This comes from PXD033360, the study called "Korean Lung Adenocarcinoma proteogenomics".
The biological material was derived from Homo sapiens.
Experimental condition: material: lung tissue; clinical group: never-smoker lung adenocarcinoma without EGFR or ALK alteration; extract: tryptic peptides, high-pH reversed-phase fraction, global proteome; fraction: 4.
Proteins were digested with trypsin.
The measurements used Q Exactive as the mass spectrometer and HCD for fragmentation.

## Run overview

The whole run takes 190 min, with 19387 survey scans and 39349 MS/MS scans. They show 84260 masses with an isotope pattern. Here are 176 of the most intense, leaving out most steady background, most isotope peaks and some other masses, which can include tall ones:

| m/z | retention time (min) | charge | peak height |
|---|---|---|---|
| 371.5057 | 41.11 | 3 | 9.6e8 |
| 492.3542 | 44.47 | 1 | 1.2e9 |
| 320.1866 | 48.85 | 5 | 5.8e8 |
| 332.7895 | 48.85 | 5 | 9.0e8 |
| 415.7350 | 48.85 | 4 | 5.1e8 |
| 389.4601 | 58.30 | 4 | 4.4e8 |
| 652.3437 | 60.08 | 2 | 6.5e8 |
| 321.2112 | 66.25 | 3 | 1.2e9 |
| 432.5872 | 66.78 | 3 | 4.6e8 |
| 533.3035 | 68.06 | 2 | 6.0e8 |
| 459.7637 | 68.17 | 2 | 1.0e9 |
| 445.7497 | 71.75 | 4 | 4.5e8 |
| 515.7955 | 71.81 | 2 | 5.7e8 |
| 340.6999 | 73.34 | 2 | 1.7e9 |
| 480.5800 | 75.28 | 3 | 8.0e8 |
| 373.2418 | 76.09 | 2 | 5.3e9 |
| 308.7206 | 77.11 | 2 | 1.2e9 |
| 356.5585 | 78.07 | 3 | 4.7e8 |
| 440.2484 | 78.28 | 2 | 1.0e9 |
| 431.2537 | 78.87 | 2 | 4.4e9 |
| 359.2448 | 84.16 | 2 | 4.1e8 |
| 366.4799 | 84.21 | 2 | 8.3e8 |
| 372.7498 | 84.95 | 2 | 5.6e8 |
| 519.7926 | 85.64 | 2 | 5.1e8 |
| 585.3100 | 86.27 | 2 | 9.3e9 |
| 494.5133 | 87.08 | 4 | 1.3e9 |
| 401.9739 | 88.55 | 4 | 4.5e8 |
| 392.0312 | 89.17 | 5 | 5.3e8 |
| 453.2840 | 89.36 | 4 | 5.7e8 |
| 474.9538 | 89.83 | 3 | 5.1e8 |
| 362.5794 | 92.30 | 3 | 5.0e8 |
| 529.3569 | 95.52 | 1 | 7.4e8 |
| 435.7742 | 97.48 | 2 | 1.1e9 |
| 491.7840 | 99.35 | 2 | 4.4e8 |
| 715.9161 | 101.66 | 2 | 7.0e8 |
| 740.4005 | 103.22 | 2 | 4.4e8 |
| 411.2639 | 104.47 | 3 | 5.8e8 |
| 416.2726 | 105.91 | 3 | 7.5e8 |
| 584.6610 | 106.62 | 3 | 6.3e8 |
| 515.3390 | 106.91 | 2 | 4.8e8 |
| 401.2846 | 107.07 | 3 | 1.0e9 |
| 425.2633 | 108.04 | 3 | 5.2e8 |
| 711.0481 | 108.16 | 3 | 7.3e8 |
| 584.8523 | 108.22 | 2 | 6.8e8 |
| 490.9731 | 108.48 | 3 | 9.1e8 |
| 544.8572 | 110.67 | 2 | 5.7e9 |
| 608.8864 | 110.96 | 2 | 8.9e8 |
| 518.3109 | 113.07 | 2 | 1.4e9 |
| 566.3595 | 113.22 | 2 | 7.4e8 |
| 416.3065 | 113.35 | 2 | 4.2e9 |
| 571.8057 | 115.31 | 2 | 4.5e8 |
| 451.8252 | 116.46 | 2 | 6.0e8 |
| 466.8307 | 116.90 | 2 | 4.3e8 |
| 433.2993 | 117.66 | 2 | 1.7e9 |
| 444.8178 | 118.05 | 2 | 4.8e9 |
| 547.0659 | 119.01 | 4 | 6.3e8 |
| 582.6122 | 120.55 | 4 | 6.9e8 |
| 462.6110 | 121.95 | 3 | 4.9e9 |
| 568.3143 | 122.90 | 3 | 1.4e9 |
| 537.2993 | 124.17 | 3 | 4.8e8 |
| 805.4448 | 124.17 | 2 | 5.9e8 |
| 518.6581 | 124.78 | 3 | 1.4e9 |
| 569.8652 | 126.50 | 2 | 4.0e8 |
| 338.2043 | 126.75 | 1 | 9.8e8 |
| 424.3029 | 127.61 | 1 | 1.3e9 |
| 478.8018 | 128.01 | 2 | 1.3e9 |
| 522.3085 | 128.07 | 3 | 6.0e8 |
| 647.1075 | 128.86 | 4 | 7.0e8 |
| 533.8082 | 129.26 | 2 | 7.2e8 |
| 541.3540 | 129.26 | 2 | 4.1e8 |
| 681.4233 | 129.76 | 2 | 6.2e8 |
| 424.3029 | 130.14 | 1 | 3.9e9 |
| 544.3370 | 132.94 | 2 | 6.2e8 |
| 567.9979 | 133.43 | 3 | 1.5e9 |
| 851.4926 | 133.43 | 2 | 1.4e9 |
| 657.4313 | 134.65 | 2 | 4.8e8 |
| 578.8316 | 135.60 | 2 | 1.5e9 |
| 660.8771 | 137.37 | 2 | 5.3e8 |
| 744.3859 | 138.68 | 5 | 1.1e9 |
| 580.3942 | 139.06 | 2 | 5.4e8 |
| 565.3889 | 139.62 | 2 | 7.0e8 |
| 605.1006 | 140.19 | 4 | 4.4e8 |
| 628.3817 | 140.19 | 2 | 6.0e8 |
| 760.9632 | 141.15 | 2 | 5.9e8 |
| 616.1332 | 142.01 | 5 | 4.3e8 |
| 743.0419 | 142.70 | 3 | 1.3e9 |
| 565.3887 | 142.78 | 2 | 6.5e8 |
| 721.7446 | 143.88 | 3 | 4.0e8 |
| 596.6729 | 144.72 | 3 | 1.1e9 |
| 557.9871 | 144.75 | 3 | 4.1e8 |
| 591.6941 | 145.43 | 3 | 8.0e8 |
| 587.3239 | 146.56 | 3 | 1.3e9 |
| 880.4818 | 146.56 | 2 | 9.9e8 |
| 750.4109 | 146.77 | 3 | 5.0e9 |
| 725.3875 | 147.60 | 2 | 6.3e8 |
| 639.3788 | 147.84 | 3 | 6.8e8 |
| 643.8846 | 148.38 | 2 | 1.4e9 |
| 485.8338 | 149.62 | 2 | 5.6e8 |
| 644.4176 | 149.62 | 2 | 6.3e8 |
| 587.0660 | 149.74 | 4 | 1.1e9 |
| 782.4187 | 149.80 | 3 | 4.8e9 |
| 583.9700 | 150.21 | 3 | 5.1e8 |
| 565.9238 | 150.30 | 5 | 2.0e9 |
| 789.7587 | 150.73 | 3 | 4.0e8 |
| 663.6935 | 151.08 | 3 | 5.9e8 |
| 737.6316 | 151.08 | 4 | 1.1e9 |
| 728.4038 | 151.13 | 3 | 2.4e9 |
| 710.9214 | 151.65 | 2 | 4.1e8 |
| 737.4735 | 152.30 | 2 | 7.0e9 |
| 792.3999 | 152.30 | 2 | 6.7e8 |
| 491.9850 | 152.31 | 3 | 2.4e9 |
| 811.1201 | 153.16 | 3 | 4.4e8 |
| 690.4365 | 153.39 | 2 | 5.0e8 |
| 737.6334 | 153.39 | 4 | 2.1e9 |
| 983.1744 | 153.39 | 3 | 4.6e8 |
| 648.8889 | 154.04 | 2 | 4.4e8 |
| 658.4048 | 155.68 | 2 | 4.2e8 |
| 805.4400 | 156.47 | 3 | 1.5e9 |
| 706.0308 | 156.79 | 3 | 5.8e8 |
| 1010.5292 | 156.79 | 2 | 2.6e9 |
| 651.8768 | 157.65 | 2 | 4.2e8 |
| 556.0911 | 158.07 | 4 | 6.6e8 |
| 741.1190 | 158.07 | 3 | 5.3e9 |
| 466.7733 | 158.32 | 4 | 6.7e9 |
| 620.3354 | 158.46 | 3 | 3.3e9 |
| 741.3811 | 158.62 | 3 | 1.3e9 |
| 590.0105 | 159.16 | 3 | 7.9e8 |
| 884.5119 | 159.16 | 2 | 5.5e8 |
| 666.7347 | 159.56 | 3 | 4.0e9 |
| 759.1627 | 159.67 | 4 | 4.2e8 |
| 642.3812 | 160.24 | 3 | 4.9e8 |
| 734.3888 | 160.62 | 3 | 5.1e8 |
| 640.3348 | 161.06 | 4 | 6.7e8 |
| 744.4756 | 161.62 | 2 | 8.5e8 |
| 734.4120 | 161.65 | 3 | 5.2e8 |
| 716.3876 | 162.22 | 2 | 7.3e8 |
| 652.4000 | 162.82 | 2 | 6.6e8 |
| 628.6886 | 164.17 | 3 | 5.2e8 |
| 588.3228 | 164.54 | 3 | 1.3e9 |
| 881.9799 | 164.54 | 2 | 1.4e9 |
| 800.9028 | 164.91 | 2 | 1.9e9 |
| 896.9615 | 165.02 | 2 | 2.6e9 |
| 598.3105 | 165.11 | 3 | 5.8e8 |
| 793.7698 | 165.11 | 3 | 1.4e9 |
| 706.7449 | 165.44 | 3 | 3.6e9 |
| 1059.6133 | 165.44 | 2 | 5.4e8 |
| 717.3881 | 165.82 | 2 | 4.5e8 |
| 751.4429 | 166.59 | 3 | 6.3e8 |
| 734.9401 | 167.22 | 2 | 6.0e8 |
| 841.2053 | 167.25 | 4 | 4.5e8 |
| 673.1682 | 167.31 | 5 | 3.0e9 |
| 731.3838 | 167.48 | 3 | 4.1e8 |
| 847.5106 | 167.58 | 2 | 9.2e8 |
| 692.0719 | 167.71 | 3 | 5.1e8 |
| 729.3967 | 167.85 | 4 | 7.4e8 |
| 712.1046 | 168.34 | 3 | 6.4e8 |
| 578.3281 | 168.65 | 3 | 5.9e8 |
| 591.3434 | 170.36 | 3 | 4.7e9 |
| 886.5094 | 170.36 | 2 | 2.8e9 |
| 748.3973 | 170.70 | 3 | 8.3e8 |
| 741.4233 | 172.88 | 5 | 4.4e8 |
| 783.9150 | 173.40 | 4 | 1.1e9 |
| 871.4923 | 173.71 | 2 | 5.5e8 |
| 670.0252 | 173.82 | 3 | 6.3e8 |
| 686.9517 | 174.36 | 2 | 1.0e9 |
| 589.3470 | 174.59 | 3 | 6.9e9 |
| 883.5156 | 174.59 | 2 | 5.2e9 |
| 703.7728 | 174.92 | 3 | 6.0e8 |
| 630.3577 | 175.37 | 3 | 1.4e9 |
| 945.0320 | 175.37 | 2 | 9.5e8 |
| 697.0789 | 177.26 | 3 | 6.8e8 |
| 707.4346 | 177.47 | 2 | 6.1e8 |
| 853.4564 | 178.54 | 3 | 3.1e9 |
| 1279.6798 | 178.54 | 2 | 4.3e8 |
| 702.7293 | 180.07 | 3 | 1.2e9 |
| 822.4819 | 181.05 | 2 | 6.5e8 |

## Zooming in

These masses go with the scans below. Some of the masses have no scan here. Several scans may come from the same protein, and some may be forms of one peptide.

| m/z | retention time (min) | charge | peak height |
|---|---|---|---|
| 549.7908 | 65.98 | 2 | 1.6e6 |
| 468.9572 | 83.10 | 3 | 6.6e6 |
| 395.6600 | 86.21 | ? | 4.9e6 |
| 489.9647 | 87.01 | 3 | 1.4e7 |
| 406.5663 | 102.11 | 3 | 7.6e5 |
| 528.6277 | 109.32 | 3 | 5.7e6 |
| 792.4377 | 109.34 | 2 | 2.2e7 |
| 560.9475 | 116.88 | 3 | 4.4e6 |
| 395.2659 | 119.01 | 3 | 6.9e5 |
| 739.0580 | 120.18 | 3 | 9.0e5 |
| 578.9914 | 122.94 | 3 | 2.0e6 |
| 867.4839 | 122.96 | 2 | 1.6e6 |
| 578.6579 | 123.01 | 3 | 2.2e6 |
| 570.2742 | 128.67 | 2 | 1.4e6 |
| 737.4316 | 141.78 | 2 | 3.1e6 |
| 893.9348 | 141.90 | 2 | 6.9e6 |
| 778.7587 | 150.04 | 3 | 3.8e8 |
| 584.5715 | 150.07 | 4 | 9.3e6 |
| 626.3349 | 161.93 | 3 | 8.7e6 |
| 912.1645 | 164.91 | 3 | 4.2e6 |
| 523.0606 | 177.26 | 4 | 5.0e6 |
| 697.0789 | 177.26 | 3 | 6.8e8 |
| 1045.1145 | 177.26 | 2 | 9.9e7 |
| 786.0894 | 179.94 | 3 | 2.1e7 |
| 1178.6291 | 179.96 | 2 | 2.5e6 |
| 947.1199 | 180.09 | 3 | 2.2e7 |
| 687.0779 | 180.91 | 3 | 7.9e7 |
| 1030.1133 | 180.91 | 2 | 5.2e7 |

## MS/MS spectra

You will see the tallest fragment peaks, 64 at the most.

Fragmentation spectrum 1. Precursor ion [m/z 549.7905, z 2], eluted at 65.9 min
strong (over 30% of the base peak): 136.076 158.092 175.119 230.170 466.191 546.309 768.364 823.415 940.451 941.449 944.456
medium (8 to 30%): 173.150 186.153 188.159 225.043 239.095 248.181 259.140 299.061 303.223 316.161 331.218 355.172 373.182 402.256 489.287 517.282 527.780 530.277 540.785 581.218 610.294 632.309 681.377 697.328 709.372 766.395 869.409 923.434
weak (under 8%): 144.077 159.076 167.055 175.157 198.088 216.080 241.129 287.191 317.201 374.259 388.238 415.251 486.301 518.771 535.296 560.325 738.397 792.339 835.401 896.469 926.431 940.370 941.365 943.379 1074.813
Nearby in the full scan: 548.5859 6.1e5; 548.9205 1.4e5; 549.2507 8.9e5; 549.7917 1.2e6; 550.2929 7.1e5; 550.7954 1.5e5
Matches:
  [TMT6plex]-TASGYGGTR: 0.99
From: Store-operated calcium entry-associated regulatory factor (SARAF, Q96BY9)
Peak labels: y1 175.12; y6 610.29; y7 697.33; y8 768.36; b1 331.22; b2 402.26; b3 489.29; b4 546.31; b5 709.37; b6 766.40; b7 823.42; y1-NH3 158.09; y2-NH3 259.14; y3-NH3 316.16; y4-NH3 373.18; a1 303.22; a2 374.26; a5 681.38; a6 738.40; precursor-H2O 2+ 540.79; internal AS 159.08; imm Y 136.08; tag ion 230.17

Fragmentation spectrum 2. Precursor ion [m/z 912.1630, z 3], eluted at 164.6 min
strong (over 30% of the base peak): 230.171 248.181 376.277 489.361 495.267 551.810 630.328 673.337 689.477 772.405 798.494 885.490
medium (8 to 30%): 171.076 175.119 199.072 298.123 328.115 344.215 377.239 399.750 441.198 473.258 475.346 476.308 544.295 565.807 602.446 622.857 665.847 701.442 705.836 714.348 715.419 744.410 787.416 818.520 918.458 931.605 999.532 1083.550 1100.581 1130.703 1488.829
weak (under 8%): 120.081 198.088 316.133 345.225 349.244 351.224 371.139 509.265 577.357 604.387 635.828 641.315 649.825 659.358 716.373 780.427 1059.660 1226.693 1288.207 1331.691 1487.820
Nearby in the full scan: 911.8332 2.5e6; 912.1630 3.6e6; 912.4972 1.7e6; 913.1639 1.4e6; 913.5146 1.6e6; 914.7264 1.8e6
Matches:
  [TMT6plex]-NEAEVINM[Oxidation]SEELAQLESILK[TMT6plex]: 0.90
From: Protein furry homolog-like (FRYL, O94915)
Peak labels: y1 376.28; y2 489.36; y3 602.45; y4 689.48; y5 818.52; y6 931.61; y7 1059.66; y8 1130.70; b1 344.22; b2 473.26; b3 544.30; b4 673.34; b5 772.41; b6 885.49; b7 999.53; a5 744.41; tag ion 230.17

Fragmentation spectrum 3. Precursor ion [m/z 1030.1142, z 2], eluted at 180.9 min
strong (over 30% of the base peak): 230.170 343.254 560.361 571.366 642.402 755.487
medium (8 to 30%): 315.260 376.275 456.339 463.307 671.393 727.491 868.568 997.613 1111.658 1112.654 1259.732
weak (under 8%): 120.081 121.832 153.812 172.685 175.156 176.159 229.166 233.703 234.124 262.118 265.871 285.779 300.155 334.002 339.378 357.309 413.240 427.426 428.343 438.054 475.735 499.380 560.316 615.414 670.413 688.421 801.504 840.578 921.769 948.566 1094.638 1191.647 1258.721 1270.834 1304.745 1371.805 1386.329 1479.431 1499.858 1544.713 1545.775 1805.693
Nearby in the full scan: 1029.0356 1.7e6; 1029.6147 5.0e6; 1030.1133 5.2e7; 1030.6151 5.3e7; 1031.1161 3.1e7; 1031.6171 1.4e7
Matches:
  [TMT6plex]-LIDALIENFLQPSK[TMT6plex]: 0.99
From: Glucose 1,6-bisphosphate synthase (PGM2L1, Q6PCE3)
Peak labels: y1 376.28; y2 463.31; y3 560.36; y4 688.42; y5 801.50; y6 948.57; y8 1191.65; y9 1304.75; b1 343.25; b2 456.34; b3 571.37; b4 642.40; b5 755.49; b6 868.57; b7 997.61; b8 1111.66; b9 1258.72; b10 1371.81; b11 1499.86; y4-H2O 670.41; y4-NH3 671.39; b8-NH3 1094.64; a1 315.26; a2 428.34; a5 727.49; a6 840.58; internal NF-CO 234.12; internal NF 262.12; internal IDA 300.16; internal IDAL 413.24; imm F 120.08; tag ion 230.17; b8 M+1 1112.65; b9 M+1 1259.73

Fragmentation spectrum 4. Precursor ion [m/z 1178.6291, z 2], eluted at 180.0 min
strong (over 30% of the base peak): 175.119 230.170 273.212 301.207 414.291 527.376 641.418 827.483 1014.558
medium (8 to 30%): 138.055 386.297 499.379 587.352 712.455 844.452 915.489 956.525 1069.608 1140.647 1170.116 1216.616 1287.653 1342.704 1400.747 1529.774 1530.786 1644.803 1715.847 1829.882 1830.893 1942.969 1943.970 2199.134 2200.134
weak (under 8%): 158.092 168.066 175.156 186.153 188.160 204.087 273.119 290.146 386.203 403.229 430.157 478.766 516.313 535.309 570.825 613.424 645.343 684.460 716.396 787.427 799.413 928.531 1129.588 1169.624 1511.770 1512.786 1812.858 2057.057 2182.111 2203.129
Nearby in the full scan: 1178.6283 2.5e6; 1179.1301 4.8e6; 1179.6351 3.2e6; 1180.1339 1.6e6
Matches:
  [TMT6plex]-ALINADELASDVAGAEALLDR: 0.99
From: Spectrin alpha chain, non-erythrocytic 1 (SPTAN1, Q13813)
Peak labels: y1 175.12; y2 290.15; y3 403.23; y4 516.31; y5 587.35; y6 716.40; y7 787.43; y8 844.45; y9 915.49; y10 1014.56; y11 1129.59; y12 1216.62; y13 1287.65; y14 1400.75; y15 1529.77; y16 1644.80; y17 1715.85; y18 1829.88; y19 1942.97; b1 301.21; b2 414.29; b3 527.38; b4 641.42; b5 712.46; b6 827.48; b7 956.53; b8 1069.61; b9 1140.65; b11 1342.70; y1-NH3 158.09; y2-NH3 273.12; y3-NH3 386.20; y15-H2O 1511.77; y18-NH3 1812.86; a1 273.21; a2 386.30; a3 499.38; a4 613.42; a5 684.46; a7 928.53; precursor-H2O 2+ 1169.62; precursor-NH3 2+ 1170.12; internal NADE 430.16; tag ion 230.17; y15-H2O M+1 1512.79; y15 M+1 1530.79; y18 M+1 1830.89; y19 M+1 1943.97

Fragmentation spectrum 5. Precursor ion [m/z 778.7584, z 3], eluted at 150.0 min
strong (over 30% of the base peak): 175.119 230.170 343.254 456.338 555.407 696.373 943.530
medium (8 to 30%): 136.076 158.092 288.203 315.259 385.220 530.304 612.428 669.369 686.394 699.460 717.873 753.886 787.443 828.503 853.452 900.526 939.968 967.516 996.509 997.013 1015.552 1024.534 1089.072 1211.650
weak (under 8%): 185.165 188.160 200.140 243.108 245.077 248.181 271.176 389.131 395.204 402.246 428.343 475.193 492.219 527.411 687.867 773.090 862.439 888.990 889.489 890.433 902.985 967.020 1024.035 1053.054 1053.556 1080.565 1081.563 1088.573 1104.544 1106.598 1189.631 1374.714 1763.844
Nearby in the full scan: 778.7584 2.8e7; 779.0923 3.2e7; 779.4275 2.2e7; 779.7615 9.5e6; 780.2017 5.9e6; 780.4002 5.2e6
Matches:
  [TMT6plex]-LLVGSEDYGRDLTGVQNLR: 0.99
From: Spectrin alpha chain, non-erythrocytic 1 (SPTAN1, Q13813)
Peak labels: y1 175.12; y2 288.20; y3 402.25; y4 530.30; y6 686.39; y7 787.44; y8 900.53; y9 1015.55; y12 2+ 696.37; y13 2+ 753.89; y16 2+ 890.43; y17 2+ 939.97; y18 2+ 996.51; b1 343.25; b2 456.34; b3 555.41; b4 612.43; b5 699.46; b6 828.50; b7 943.53; b8 1106.60; b11 2+ 717.87; b14 2+ 853.45; b15 2+ 902.99; b16 2+ 967.02; b17 2+ 1024.04; y1-NH3 158.09; y2-NH3 271.18; y3-NH3 385.22; y6-NH3 669.37; y11-NH3 1211.65; y12-NH3 1374.71; y12-NH3 2+ 687.87; b8-H2O 1088.57; a1 315.26; a2 428.34; a3 527.41; precursor-NH3 3+ 773.09; internal QN 243.11; internal ED 245.08; internal GSED 389.13; internal DYGR 492.22; imm Y 136.08; tag ion 230.17; b16 2+ M+1 967.52; y18 2+ M+1 997.01; b17 2+ M+1 1024.53

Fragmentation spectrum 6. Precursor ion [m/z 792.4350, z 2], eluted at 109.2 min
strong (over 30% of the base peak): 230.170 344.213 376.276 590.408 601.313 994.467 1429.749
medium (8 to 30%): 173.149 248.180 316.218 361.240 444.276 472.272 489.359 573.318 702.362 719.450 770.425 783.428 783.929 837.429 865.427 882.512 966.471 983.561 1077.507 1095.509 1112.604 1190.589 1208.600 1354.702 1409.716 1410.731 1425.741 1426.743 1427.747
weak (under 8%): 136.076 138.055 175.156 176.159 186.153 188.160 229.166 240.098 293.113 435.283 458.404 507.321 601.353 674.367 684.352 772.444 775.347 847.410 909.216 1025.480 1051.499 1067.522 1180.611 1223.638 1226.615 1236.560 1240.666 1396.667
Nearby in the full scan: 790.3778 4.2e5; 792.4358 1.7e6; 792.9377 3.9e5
Matches:
  [TMT6plex]-NQETYETLK[TMT6plex]: 0.99
From: High affinity immunoglobulin epsilon receptor subunit gamma (FCER1G, P30273)
Peak labels: y1 376.28; y2 489.36; y3 590.41; y4 719.45; y5 882.51; y6 983.56; y7 1112.60; y8 1240.67; b1 344.21; b2 472.27; b3 601.31; b4 702.36; b5 865.43; b6 994.47; b7 1095.51; b8 1208.60; y8-NH3 1223.64; b4-H2O 684.35; b5-H2O 847.41; b7-H2O 1077.51; b8-H2O 1190.59; a1 316.22; a2 444.28; a3 573.32; a4 674.37; a5 837.43; a6 966.47; a7 1067.52; a8 1180.61; precursor-H2O 2+ 783.43; precursor-NH3 2+ 783.93; internal YE 293.11; imm Y 136.08; tag ion 230.17

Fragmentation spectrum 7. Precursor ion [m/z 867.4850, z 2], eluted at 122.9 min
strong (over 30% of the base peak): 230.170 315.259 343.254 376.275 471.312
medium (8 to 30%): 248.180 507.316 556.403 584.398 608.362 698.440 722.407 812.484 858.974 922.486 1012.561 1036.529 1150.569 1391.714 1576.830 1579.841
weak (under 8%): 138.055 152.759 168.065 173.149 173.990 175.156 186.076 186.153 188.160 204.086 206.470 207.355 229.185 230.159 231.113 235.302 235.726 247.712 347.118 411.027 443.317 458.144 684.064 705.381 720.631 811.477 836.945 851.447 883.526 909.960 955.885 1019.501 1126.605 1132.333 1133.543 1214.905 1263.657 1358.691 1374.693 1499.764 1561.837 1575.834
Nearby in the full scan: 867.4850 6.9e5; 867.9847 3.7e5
Matches:
  [TMT6plex]-IQINNAENTMK[TMT6plex]: 0.99
From: Laminin subunit alpha-4 (LAMA4, Q16363)
Peak labels: y1 376.28; y2 507.32; y3 608.36; y4 722.41; y5 851.45; y6 922.49; y7 1036.53; y8 1150.57; y9 1263.66; y10 1391.71; b1 343.25; b2 471.31; b3 584.40; b4 698.44; b5 812.48; b6 883.53; b7 1012.56; b8 1126.61; b10 1358.69; y4-NH3 705.38; y7-NH3 1019.50; y8-NH3 1133.54; y10-NH3 1374.69; a1 315.26; a2 443.32; a3 556.40; precursor-NH3 2+ 858.97; tag ion 230.17

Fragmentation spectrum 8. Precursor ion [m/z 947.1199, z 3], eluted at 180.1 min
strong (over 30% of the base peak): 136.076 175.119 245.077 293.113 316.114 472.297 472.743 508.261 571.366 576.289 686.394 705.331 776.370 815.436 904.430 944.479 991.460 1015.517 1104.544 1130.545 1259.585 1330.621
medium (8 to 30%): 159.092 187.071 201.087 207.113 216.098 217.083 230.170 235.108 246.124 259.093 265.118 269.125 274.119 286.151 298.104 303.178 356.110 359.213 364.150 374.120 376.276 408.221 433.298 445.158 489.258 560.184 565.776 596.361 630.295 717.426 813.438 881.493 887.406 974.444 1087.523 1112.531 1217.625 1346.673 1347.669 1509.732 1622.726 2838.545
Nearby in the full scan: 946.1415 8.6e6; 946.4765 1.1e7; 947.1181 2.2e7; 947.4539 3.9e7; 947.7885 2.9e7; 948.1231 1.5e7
Matches:
  [TMT6plex]-ELVDEEADEAYELLSQAESWQR: 0.99
From: Laminin subunit alpha-4 (LAMA4, Q16363)
Peak labels: y1 175.12; y2 303.18; y3 489.26; y4 576.29; y5 705.33; y6 776.37; y7 904.43; y8 991.46; y9 1104.54; y10 1217.63; y11 1346.67; y12 1509.73; b1 359.21; b2 472.30; b3 571.37; b4 686.39; b5 815.44; b6 944.48; b7 1015.52; b8 1130.55; b9 1259.59; b10 1330.62; b12 1622.73; y2-NH3 286.15; y7-NH3 887.41; y9-NH3 1087.52; b8-H2O 1112.53; internal AD 187.07; internal EA 201.09; internal AY-CO 207.11; internal SQ 216.10; internal ES 217.08; internal AY 235.11; internal DE 245.08; internal SW-CO 246.12; internal EE 259.09; internal YE-CO 265.12; internal SW 274.12; internal YE 293.11; internal EAD-H2O 298.10; internal EAD 316.11; internal DEE-H2O 356.11; internal EAY 364.15; internal DEE 374.12; internal DEEA 445.16; imm Y 136.08; imm W 159.09; tag ion 230.17; y11 M+1 1347.67

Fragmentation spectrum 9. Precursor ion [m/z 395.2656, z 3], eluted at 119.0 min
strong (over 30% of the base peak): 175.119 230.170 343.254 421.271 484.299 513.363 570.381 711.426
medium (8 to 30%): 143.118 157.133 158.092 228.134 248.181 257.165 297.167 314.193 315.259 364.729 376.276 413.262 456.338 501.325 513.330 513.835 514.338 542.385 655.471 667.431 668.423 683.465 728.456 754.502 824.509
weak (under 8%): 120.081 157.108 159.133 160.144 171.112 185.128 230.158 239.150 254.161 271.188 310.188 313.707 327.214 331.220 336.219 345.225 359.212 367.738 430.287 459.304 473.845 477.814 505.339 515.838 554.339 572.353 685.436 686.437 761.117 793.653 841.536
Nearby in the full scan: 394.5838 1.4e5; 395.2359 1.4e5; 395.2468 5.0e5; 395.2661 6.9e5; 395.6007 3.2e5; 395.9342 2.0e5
Matches:
  [TMT6plex]-LLGGLAVRR: 0.99
From: Small ribosomal subunit protein uS3 (RPS3, P23396)
Peak labels: y1 175.12; y2 331.22; y3 430.29; y4 501.33; y6 2+ 336.22; y7 728.46; y7 2+ 364.73; y8 841.54; y8 2+ 421.27; b1 343.25; b2 456.34; b3 513.36; b4 570.38; b5 683.47; b6 754.50; b8 2+ 505.34; y1-H2O 157.11; y1-NH3 158.09; y2-NH3 314.19; y3-NH3 413.26; y4-NH3 484.30; y7-NH3 711.43; y8-NH3 824.51; a1 315.26; a4 542.39; a5 655.47; internal LG-CO 143.12; internal LA-CO 157.13; internal LG 171.11; internal LA 185.13; internal LGG 228.13; internal AVR 327.21; tag ion 230.17

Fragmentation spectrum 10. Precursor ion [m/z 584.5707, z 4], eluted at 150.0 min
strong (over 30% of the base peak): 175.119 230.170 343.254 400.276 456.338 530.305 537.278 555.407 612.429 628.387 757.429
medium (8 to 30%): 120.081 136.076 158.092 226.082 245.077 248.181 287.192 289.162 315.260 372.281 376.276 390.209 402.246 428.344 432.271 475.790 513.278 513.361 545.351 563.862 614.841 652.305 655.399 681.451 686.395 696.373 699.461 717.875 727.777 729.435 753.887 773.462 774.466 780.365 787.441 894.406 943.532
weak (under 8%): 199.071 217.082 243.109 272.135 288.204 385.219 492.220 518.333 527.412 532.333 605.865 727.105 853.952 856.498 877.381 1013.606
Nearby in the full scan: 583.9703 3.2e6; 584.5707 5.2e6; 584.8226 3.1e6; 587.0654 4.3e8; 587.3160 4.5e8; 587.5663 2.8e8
Matches:
  [TMT6plex]-LLVGSEDYGRDLTGVQNLR picked at isotope +1: 0.99
From: Spectrin alpha chain, non-erythrocytic 1 (SPTAN1, Q13813)
Peak labels: y1 175.12; y2 288.20; y3 402.25; y4 530.31; y6 686.40; y7 787.44; y11 2+ 614.84; y12 2+ 696.37; y13 2+ 753.89; b1 343.25; b2 456.34; b3 555.41; b4 612.43; b5 699.46; b7 943.53; b11 2+ 717.88; y1-NH3 158.09; y3-NH3 385.22; y4-NH3 513.28; b5-H2O 681.45; a1 315.26; a2 428.34; a3 527.41; internal SE-H2O 199.07; internal SE 217.08; internal QN 243.11; internal ED 245.08; internal RD 272.14; internal DYGR 492.22; imm Y 136.08; tag ion 230.17

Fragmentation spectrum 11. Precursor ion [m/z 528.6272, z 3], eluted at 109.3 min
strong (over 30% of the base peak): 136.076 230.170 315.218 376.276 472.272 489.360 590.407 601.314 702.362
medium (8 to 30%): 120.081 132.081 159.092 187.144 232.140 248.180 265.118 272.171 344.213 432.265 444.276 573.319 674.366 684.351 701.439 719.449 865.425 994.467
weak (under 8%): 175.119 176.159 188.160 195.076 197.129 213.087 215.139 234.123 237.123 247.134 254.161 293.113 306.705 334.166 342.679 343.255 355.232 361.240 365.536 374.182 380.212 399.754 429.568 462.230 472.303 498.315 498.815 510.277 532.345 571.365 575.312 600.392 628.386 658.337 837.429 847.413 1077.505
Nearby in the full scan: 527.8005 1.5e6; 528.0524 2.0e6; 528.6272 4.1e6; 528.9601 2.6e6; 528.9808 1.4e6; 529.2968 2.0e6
The same neutral mass as scan 6, in a different charge state and at about the same time. The peaks in common include that scan's b3, b4, b5, b6, y1, y2, y3 and y4.
Matches:
  [TMT6plex]-NQETYETLK[TMT6plex]: 0.99
From: High affinity immunoglobulin epsilon receptor subunit gamma (FCER1G, P30273)
Peak labels: y1 376.28; y2 489.36; y3 590.41; y4 719.45; b1 344.21; b2 472.27; b3 601.31; b4 702.36; b5 865.43; b6 994.47; y4-H2O 701.44; b4-H2O 684.35; b5-H2O 847.41; b7-H2O 1077.51; a2 444.28; a3 573.32; a4 674.37; a5 837.43; internal TL-CO 187.14; internal TL-H2O 197.13; internal TL 215.14; internal TY-CO 237.12; internal TY 265.12; internal YE 293.11; imm Y 136.08; tag ion 230.17

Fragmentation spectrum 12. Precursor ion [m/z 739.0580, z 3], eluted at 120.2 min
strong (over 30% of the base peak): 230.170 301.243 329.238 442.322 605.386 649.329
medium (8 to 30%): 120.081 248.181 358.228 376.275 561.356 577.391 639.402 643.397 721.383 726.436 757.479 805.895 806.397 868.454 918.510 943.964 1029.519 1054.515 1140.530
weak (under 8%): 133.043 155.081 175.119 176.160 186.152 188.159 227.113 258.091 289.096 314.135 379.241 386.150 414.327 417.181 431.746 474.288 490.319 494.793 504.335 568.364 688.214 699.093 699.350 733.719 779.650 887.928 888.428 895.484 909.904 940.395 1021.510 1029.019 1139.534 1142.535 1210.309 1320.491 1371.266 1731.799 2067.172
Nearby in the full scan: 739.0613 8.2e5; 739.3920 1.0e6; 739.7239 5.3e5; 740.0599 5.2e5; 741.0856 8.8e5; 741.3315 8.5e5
Matches:
  [TMT6plex]-VIYPTDSRGEFC[Carbamidomethyl]GQK[TMT6plex]: 0.99
From: Choline transporter-like protein 2 (SLC44A2, Q8IWA5)
Peak labels: y1 376.28; y2 504.34; y3 561.36; y4 721.38; y5 868.45; y7 1054.52; y9 2+ 649.33; y12 2+ 805.90; y14 2+ 943.96; b1 329.24; b2 442.32; b3 605.39; b6 918.51; a1 301.24; a2 414.33; a3 577.39; internal PTD 314.14; imm F 120.08; imm C(cam) 133.04; tag ion 230.17

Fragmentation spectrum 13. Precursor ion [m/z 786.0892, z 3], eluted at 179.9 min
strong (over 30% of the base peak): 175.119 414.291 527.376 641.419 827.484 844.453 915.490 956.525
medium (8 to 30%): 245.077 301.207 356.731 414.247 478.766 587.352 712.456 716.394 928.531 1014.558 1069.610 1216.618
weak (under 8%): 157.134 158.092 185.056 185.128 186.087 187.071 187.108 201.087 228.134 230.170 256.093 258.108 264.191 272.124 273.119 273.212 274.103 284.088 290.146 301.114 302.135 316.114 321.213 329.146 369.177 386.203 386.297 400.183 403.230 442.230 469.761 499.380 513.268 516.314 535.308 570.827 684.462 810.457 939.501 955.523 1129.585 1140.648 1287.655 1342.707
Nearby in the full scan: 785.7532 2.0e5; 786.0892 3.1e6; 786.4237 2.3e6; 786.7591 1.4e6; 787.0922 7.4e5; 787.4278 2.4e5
Same neutral mass as scan 4, in a different charge state and at about the same time. The peaks in common include that scan's y5, y6, y8, y9, y10, y11, y12 and y13.
Matches:
  [TMT6plex]-ALINADELASDVAGAEALLDR: 0.99
From: Spectrin alpha chain, non-erythrocytic 1 (SPTAN1, Q13813)
Peak labels: y1 175.12; y2 290.15; y3 403.23; y4 516.31; y5 587.35; y6 716.39; y8 844.45; y9 915.49; y10 1014.56; y11 1129.59; y12 1216.62; y13 1287.66; b1 301.21; b2 414.29; b3 527.38; b4 641.42; b5 712.46; b6 827.48; b7 956.53; b8 1069.61; b9 1140.65; b11 1342.71; y1-NH3 158.09; y2-NH3 273.12; y3-NH3 386.20; b6-NH3 810.46; b7-NH3 939.50; a1 273.21; a2 386.30; a3 499.38; a5 684.46; a7 928.53; internal LA-CO 157.13; internal LA 185.13; internal NA 186.09; internal AD 187.07; internal AE 201.09; internal IN 228.13; internal DE 245.08; internal ASD-H2O 256.09; internal GAE 258.11; internal AEA 272.12; internal ASD 274.10; internal NAD 301.11; internal SDV 302.14; internal ADE 316.11; internal AGAE 329.15; tag ion 230.17

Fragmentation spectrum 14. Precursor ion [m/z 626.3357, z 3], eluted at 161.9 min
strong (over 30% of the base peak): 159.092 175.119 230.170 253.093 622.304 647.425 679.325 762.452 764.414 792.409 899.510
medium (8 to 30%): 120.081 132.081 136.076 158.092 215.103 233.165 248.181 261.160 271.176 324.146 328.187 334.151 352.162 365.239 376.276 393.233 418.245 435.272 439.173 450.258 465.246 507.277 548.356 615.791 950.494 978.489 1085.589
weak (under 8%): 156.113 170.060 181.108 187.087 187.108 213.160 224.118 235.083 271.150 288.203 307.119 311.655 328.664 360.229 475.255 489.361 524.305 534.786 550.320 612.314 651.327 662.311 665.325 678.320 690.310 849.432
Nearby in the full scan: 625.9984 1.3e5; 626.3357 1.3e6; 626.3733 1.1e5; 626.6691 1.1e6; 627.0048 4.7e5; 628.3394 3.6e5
Matches:
  [TMT6plex]-YNDGLWHDVIFIR: 0.99
From: Laminin subunit alpha-4 (LAMA4, Q16363)
Peak labels: y1 175.12; y2 288.20; y3 435.27; y4 548.36; y5 647.43; y6 762.45; y7 899.51; y7 2+ 450.26; y8 1085.59; b1 393.23; b2 507.28; b3 622.30; b4 679.33; b5 792.41; b6 978.49; b8 2+ 615.79; b9 2+ 665.33; y1-NH3 158.09; y2-NH3 271.18; y3-NH3 418.25; y8-NH3 2+ 534.79; a1 365.24; a4 651.33; a5 764.41; a6 950.49; internal DV-CO 187.11; internal VI 213.16; internal DV 215.10; internal IF-CO 233.17; internal HD 253.09; internal IF 261.16; internal WH 324.15; internal DVI 328.19; internal HDV 352.16; internal VIF 360.23; internal WHD 439.17; internal HDVI 465.25; internal DVIF 475.26; imm F 120.08; imm Y 136.08; imm W 159.09; tag ion 230.17

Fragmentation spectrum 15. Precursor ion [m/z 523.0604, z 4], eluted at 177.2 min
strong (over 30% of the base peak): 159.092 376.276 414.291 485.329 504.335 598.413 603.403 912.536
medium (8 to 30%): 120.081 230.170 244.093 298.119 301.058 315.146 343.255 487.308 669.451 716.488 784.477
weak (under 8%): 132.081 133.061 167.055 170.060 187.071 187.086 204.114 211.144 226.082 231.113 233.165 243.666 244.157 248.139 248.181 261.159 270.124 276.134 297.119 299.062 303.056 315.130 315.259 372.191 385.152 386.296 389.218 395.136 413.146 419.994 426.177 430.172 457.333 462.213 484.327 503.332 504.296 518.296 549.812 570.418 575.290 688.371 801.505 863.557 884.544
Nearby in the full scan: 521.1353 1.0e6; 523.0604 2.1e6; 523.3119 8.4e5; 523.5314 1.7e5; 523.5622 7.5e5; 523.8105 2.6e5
Matches:
  [TMT6plex]-LAALADQWQFLVQK[TMT6plex]: 0.99
From: Spectrin alpha chain, non-erythrocytic 1 (SPTAN1, Q13813)
Peak labels: y1 376.28; y2 504.34; y3 603.40; y4 716.49; y5 863.56; b1 343.26; b2 414.29; b3 485.33; b4 598.41; b5 669.45; b6 784.48; b7 912.54; y2-NH3 487.31; y2-NH3 2+ 244.16; a1 315.26; a2 386.30; a3 457.33; a4 570.42; a7 884.54; internal AD 187.07; internal FL-CO 233.17; internal DQ 244.09; internal QF-CO 248.14; internal FL 261.16; internal QF 276.13; internal ADQ 315.13; internal QW 315.15; internal QFL 389.22; internal DQW 430.17; internal WQF 462.21; imm F 120.08; imm W 159.09; tag ion 230.17

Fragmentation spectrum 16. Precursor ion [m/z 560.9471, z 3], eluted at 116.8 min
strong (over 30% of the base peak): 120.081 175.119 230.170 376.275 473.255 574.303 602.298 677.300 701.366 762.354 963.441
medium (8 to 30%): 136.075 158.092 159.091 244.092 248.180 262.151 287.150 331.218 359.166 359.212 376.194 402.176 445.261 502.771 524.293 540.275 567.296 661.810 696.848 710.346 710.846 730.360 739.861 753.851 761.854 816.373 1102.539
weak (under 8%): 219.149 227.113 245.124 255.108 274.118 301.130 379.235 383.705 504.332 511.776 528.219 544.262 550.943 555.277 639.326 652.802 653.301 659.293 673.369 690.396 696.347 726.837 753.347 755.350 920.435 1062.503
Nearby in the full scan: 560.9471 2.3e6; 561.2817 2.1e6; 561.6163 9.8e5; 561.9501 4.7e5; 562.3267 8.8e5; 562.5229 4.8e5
Matches:
  [TMT6plex]-ENEVFRDWNSR: 0.99
From: Zinc finger CCCH domain-containing protein 18 (ZC3H18, Q86VM9)
Peak labels: y1 175.12; y2 262.15; y3 376.19; y5 677.30; y8 2+ 540.28; y10 2+ 661.81; b1 359.21; b2 473.26; b3 602.30; b4 701.37; b6 2+ 502.77; b9 2+ 710.35; y1-NH3 158.09; y2-NH3 245.12; y3-NH3 359.17; y4-H2O 544.26; y5-H2O 659.29; y6-NH3 816.37; y7-NH3 963.44; y8-NH3 1062.50; y10-NH3 2+ 653.30; b7-NH3 1102.54; a1 331.22; a2 445.26; a3 574.30; a4 673.37; precursor-NH3 3+ 555.28; internal NE 244.09; internal WN 301.13; imm F 120.08; imm W 159.09; tag ion 230.17; b9 2+ M+1 710.85

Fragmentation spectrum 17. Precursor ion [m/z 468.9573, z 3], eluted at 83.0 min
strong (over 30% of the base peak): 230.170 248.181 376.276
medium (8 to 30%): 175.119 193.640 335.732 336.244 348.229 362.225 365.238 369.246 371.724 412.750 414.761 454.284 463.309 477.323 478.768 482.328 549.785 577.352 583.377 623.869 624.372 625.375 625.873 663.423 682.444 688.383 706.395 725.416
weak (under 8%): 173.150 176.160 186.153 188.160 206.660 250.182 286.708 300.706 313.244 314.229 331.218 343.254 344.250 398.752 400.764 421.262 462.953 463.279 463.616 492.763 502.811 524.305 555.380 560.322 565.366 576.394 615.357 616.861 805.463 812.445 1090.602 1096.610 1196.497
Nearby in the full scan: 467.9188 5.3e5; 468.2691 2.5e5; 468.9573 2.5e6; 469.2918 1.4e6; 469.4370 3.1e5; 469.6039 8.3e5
Matches:
  [TMT6plex]-RITVENSK[TMT6plex]: 0.98
From: Toll-like receptor 2 (TLR2, O60603)
Peak labels: y1 376.28; y2 463.31; y3 577.35; y4 706.40; y5 805.46; b1 2+ 193.64; b2 2+ 250.18; b3 2+ 300.71; b5 2+ 414.76; y3-NH3 560.32; y4-H2O 688.38; b2-NH3 482.33; b3-NH3 583.38; b4-NH3 682.44; precursor-H2O 3+ 462.95; precursor-NH3 3+ 463.28; tag ion 230.17; precursor-NH3 3+ M+1 463.62

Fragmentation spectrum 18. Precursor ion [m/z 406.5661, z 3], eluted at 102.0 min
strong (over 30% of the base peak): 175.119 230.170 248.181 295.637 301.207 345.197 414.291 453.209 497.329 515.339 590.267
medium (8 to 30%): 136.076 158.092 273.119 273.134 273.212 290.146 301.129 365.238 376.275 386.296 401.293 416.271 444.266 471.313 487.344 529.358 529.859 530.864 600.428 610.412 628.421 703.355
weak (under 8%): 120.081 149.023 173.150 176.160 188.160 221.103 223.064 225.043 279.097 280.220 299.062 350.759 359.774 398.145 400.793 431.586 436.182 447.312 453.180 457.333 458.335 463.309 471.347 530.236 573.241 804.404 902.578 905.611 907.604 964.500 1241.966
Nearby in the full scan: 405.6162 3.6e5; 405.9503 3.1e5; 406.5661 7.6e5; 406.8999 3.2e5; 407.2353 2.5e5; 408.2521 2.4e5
Matches:
  [TMT6plex]-ALTLHYDR: 0.99
From: Store-operated calcium entry-associated regulatory factor (SARAF, Q96BY9)
Peak labels: y1 175.12; y2 290.15; y3 453.21; y4 590.27; y4 2+ 295.64; y5 703.36; y6 804.40; b1 301.21; b2 414.29; b3 515.34; b4 628.42; y1-NH3 158.09; y2-NH3 273.12; y3-NH3 436.18; y4-NH3 573.24; b3-H2O 497.33; b4-H2O 610.41; a1 273.21; a2 386.30; a3 487.34; a4 600.43; internal HY-CO 273.13; internal YD 279.10; internal HY 301.13; imm Y 136.08; tag ion 230.17

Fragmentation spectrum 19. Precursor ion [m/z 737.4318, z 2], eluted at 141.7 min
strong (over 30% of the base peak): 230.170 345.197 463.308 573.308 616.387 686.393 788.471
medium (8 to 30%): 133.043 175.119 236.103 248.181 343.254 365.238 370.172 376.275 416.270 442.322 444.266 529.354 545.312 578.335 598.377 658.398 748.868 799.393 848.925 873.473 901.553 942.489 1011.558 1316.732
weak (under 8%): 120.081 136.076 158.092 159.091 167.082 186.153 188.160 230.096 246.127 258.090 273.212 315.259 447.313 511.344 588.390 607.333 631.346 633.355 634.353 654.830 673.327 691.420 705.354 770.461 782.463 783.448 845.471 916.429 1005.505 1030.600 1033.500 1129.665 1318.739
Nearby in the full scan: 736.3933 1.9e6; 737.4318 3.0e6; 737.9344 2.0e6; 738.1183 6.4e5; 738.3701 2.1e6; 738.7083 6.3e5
Matches:
  [TMT6plex]-DVEIPLDSK[TMT6plex]: 0.99
From: Laminin subunit alpha-4 (LAMA4, Q16363)
Peak labels: y1 376.28; y2 463.31; y3 578.34; y4 691.42; y5 788.47; y6 901.55; y7 1030.60; y8 1129.67; b1 345.20; b2 444.27; b3 573.31; b4 686.39; b5 783.45; b7 1011.56; y5-H2O 770.46; a2 416.27; a3 545.31; a4 658.40; tag ion 230.17

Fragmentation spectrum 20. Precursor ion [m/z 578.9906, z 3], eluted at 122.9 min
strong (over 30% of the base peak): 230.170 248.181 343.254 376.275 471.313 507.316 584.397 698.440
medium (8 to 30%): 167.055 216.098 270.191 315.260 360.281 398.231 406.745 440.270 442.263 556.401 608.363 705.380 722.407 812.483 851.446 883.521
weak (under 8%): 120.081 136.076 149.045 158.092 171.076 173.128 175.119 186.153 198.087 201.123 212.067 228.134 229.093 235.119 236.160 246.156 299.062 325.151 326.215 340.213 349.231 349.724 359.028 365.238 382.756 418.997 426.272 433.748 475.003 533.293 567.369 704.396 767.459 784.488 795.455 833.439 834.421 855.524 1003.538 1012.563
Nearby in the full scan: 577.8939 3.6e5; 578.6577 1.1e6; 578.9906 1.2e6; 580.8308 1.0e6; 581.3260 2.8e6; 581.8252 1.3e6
Matches:
  [TMT6plex]-IQINNAENTMK[TMT6plex] picked at isotope +1: 0.99
From: Laminin subunit alpha-4 (LAMA4, Q16363)
Peak labels: y1 376.28; y2 507.32; y3 608.36; y4 722.41; y5 851.45; b1 343.25; b2 471.31; b3 584.40; b4 698.44; b5 812.48; b6 883.52; b7 1012.56; y4-H2O 704.40; y4-NH3 705.38; y5-H2O 833.44; y5-NH3 834.42; b3-NH3 567.37; b5-NH3 795.46; a1 315.26; a3 556.40; a5 784.49; a6 855.52; internal NT-H2O 198.09; internal NT 216.10; internal IN 228.13; internal NN 229.09; tag ion 230.17

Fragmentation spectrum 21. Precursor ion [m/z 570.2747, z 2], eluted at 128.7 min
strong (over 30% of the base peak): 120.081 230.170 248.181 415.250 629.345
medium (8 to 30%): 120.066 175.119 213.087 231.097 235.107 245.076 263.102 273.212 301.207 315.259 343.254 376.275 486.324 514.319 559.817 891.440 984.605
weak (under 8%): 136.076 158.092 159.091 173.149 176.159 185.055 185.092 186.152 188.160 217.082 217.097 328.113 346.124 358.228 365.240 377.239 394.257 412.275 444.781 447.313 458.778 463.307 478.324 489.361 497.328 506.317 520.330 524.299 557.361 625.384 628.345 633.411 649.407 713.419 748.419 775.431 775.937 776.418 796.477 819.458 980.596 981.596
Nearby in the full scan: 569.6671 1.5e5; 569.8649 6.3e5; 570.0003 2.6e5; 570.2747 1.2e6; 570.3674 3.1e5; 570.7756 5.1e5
Matches:
  [TMT6plex]-AGGVDFDET: 0.99
From: Protein PAXX (PAXX, Q9BUH6)
Peak labels: y1 120.07; b1 301.21; b2 358.23; b3 415.25; b4 514.32; b5 629.35; b6 776.42; b7 891.44; y2-H2O 231.10; y3-H2O 346.12; a1 273.21; a4 486.32; a6 748.42; internal DE-CO 217.08; internal DF-CO 235.11; internal DE 245.08; internal DF 263.10; imm F 120.08; tag ion 230.17

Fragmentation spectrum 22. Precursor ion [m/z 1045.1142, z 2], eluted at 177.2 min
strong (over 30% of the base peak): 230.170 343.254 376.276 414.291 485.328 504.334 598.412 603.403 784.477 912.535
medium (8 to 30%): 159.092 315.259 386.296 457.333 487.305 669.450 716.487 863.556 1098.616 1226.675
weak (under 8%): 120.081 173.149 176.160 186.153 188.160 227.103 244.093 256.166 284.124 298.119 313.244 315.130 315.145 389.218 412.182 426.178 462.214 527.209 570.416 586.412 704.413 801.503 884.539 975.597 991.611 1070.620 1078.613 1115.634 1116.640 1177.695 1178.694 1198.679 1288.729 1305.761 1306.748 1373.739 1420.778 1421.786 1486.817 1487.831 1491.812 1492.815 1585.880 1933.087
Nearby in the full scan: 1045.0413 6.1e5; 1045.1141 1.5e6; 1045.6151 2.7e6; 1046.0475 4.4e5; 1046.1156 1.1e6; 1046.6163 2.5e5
The same neutral mass as scan 15, at another charge and at about the same time. Shared peaks include that scan's b5, b6, b7, y1, y2, y3, y4 and y5.
Matches:
  [TMT6plex]-LAALADQWQFLVQK[TMT6plex]: 0.99
From: Spectrin alpha chain, non-erythrocytic 1 (SPTAN1, Q13813)
Peak labels: y1 376.28; y2 504.33; y3 603.40; y4 716.49; y5 863.56; y6 991.61; y7 1177.70; y8 1305.76; y9 1420.78; y10 1491.81; b1 343.25; b2 414.29; b3 485.33; b4 598.41; b5 669.45; b6 784.48; b7 912.54; b8 1098.62; b9 1226.68; b10 1373.74; b11 1486.82; y2-NH3 487.31; y8-NH3 1288.73; a1 315.26; a2 386.30; a3 457.33; a4 570.42; a7 884.54; a8 1070.62; a9 1198.68; internal DQ 244.09; internal AAL 256.17; internal ADQ 315.13; internal QW 315.15; internal QFL 389.22; internal WQF 462.21; imm F 120.08; imm W 159.09; tag ion 230.17; y7 M+1 1178.69; y9 M+1 1421.79; b11 M+1 1487.83; y10 M+1 1492.82

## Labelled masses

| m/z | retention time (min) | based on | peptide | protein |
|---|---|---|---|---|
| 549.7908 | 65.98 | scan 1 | [TMT6plex]-TASGYGGTR | SARAF |
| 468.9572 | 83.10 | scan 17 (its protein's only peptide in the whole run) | [TMT6plex]-RITVENSK[TMT6plex] | TLR2 (rests on one peptide) |
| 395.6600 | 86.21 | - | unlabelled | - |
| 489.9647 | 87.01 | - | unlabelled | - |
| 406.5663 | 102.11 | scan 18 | [TMT6plex]-ALTLHYDR | SARAF |
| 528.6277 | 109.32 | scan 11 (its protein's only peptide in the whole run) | [TMT6plex]-NQETYETLK[TMT6plex] | FCER1G (rests on one peptide) |
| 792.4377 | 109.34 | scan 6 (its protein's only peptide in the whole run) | [TMT6plex]-NQETYETLK[TMT6plex] | FCER1G (rests on one peptide) |
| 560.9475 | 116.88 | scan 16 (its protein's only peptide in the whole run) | [TMT6plex]-ENEVFRDWNSR | ZC3H18 (rests on one peptide) |
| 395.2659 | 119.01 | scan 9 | [TMT6plex]-LLGGLAVRR | RPS3 |
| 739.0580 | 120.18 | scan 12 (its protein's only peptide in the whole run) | [TMT6plex]-VIYPTDSRGEFC[Carbamidomethyl]GQK[TMT6plex] | SLC44A2 (rests on one peptide) |
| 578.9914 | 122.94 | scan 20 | [TMT6plex]-IQINNAENTMK[TMT6plex] picked at isotope +1 | LAMA4 |
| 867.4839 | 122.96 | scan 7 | [TMT6plex]-IQINNAENTMK[TMT6plex] | LAMA4 |
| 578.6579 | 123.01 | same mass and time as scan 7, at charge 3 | [TMT6plex]-IQINNAENTMK[TMT6plex] | LAMA4 |
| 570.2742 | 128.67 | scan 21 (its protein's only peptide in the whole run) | [TMT6plex]-AGGVDFDET | PAXX (rests on one peptide) |
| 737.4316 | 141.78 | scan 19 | [TMT6plex]-DVEIPLDSK[TMT6plex] | LAMA4 |
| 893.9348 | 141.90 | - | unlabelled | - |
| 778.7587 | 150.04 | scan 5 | [TMT6plex]-LLVGSEDYGRDLTGVQNLR | SPTAN1 |
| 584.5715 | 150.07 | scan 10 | [TMT6plex]-LLVGSEDYGRDLTGVQNLR picked at isotope +1 | SPTAN1 |
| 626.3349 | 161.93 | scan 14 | [TMT6plex]-YNDGLWHDVIFIR | LAMA4 |
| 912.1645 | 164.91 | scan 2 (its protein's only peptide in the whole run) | [TMT6plex]-NEAEVINM[Oxidation]SEELAQLESILK[TMT6plex] | FRYL (rests on one peptide) |
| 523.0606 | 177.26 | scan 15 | [TMT6plex]-LAALADQWQFLVQK[TMT6plex] | SPTAN1 |
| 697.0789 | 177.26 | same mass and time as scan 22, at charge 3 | [TMT6plex]-LAALADQWQFLVQK[TMT6plex] | SPTAN1 |
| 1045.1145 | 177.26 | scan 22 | [TMT6plex]-LAALADQWQFLVQK[TMT6plex] | SPTAN1 |
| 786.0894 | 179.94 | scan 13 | [TMT6plex]-ALINADELASDVAGAEALLDR | SPTAN1 |
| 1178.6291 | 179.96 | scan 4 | [TMT6plex]-ALINADELASDVAGAEALLDR | SPTAN1 |
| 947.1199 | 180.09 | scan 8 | [TMT6plex]-ELVDEEADEAYELLSQAESWQR | LAMA4 |
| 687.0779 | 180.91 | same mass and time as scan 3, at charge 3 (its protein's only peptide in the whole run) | [TMT6plex]-LIDALIENFLQPSK[TMT6plex] | PGM2L1 (rests on one peptide) |
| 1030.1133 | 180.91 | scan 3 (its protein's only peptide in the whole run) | [TMT6plex]-LIDALIENFLQPSK[TMT6plex] | PGM2L1 (rests on one peptide) |

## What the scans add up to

- Scans 1 and 18: 2 peptides of Store-operated calcium entry-associated regulatory factor (SARAF, Q96BY9). These scans cover residues 44-51 and 329-337 of its 339 residues.
- Scans 4, 5, 10, 13, 15 and 22: 3 peptides of Spectrin alpha chain, non-erythrocytic 1 (SPTAN1, Q13813). These scans cover residues 382-402, 1633-1646 and 1785-1803 of its 2472 residues.
- Scans 7, 8, 14, 19 and 20: 4 peptides of Laminin subunit alpha-4 (LAMA4, Q16363). These scans cover residues 337-347, 441-462, 914-922 and 1548-1560 of its 1823 residues.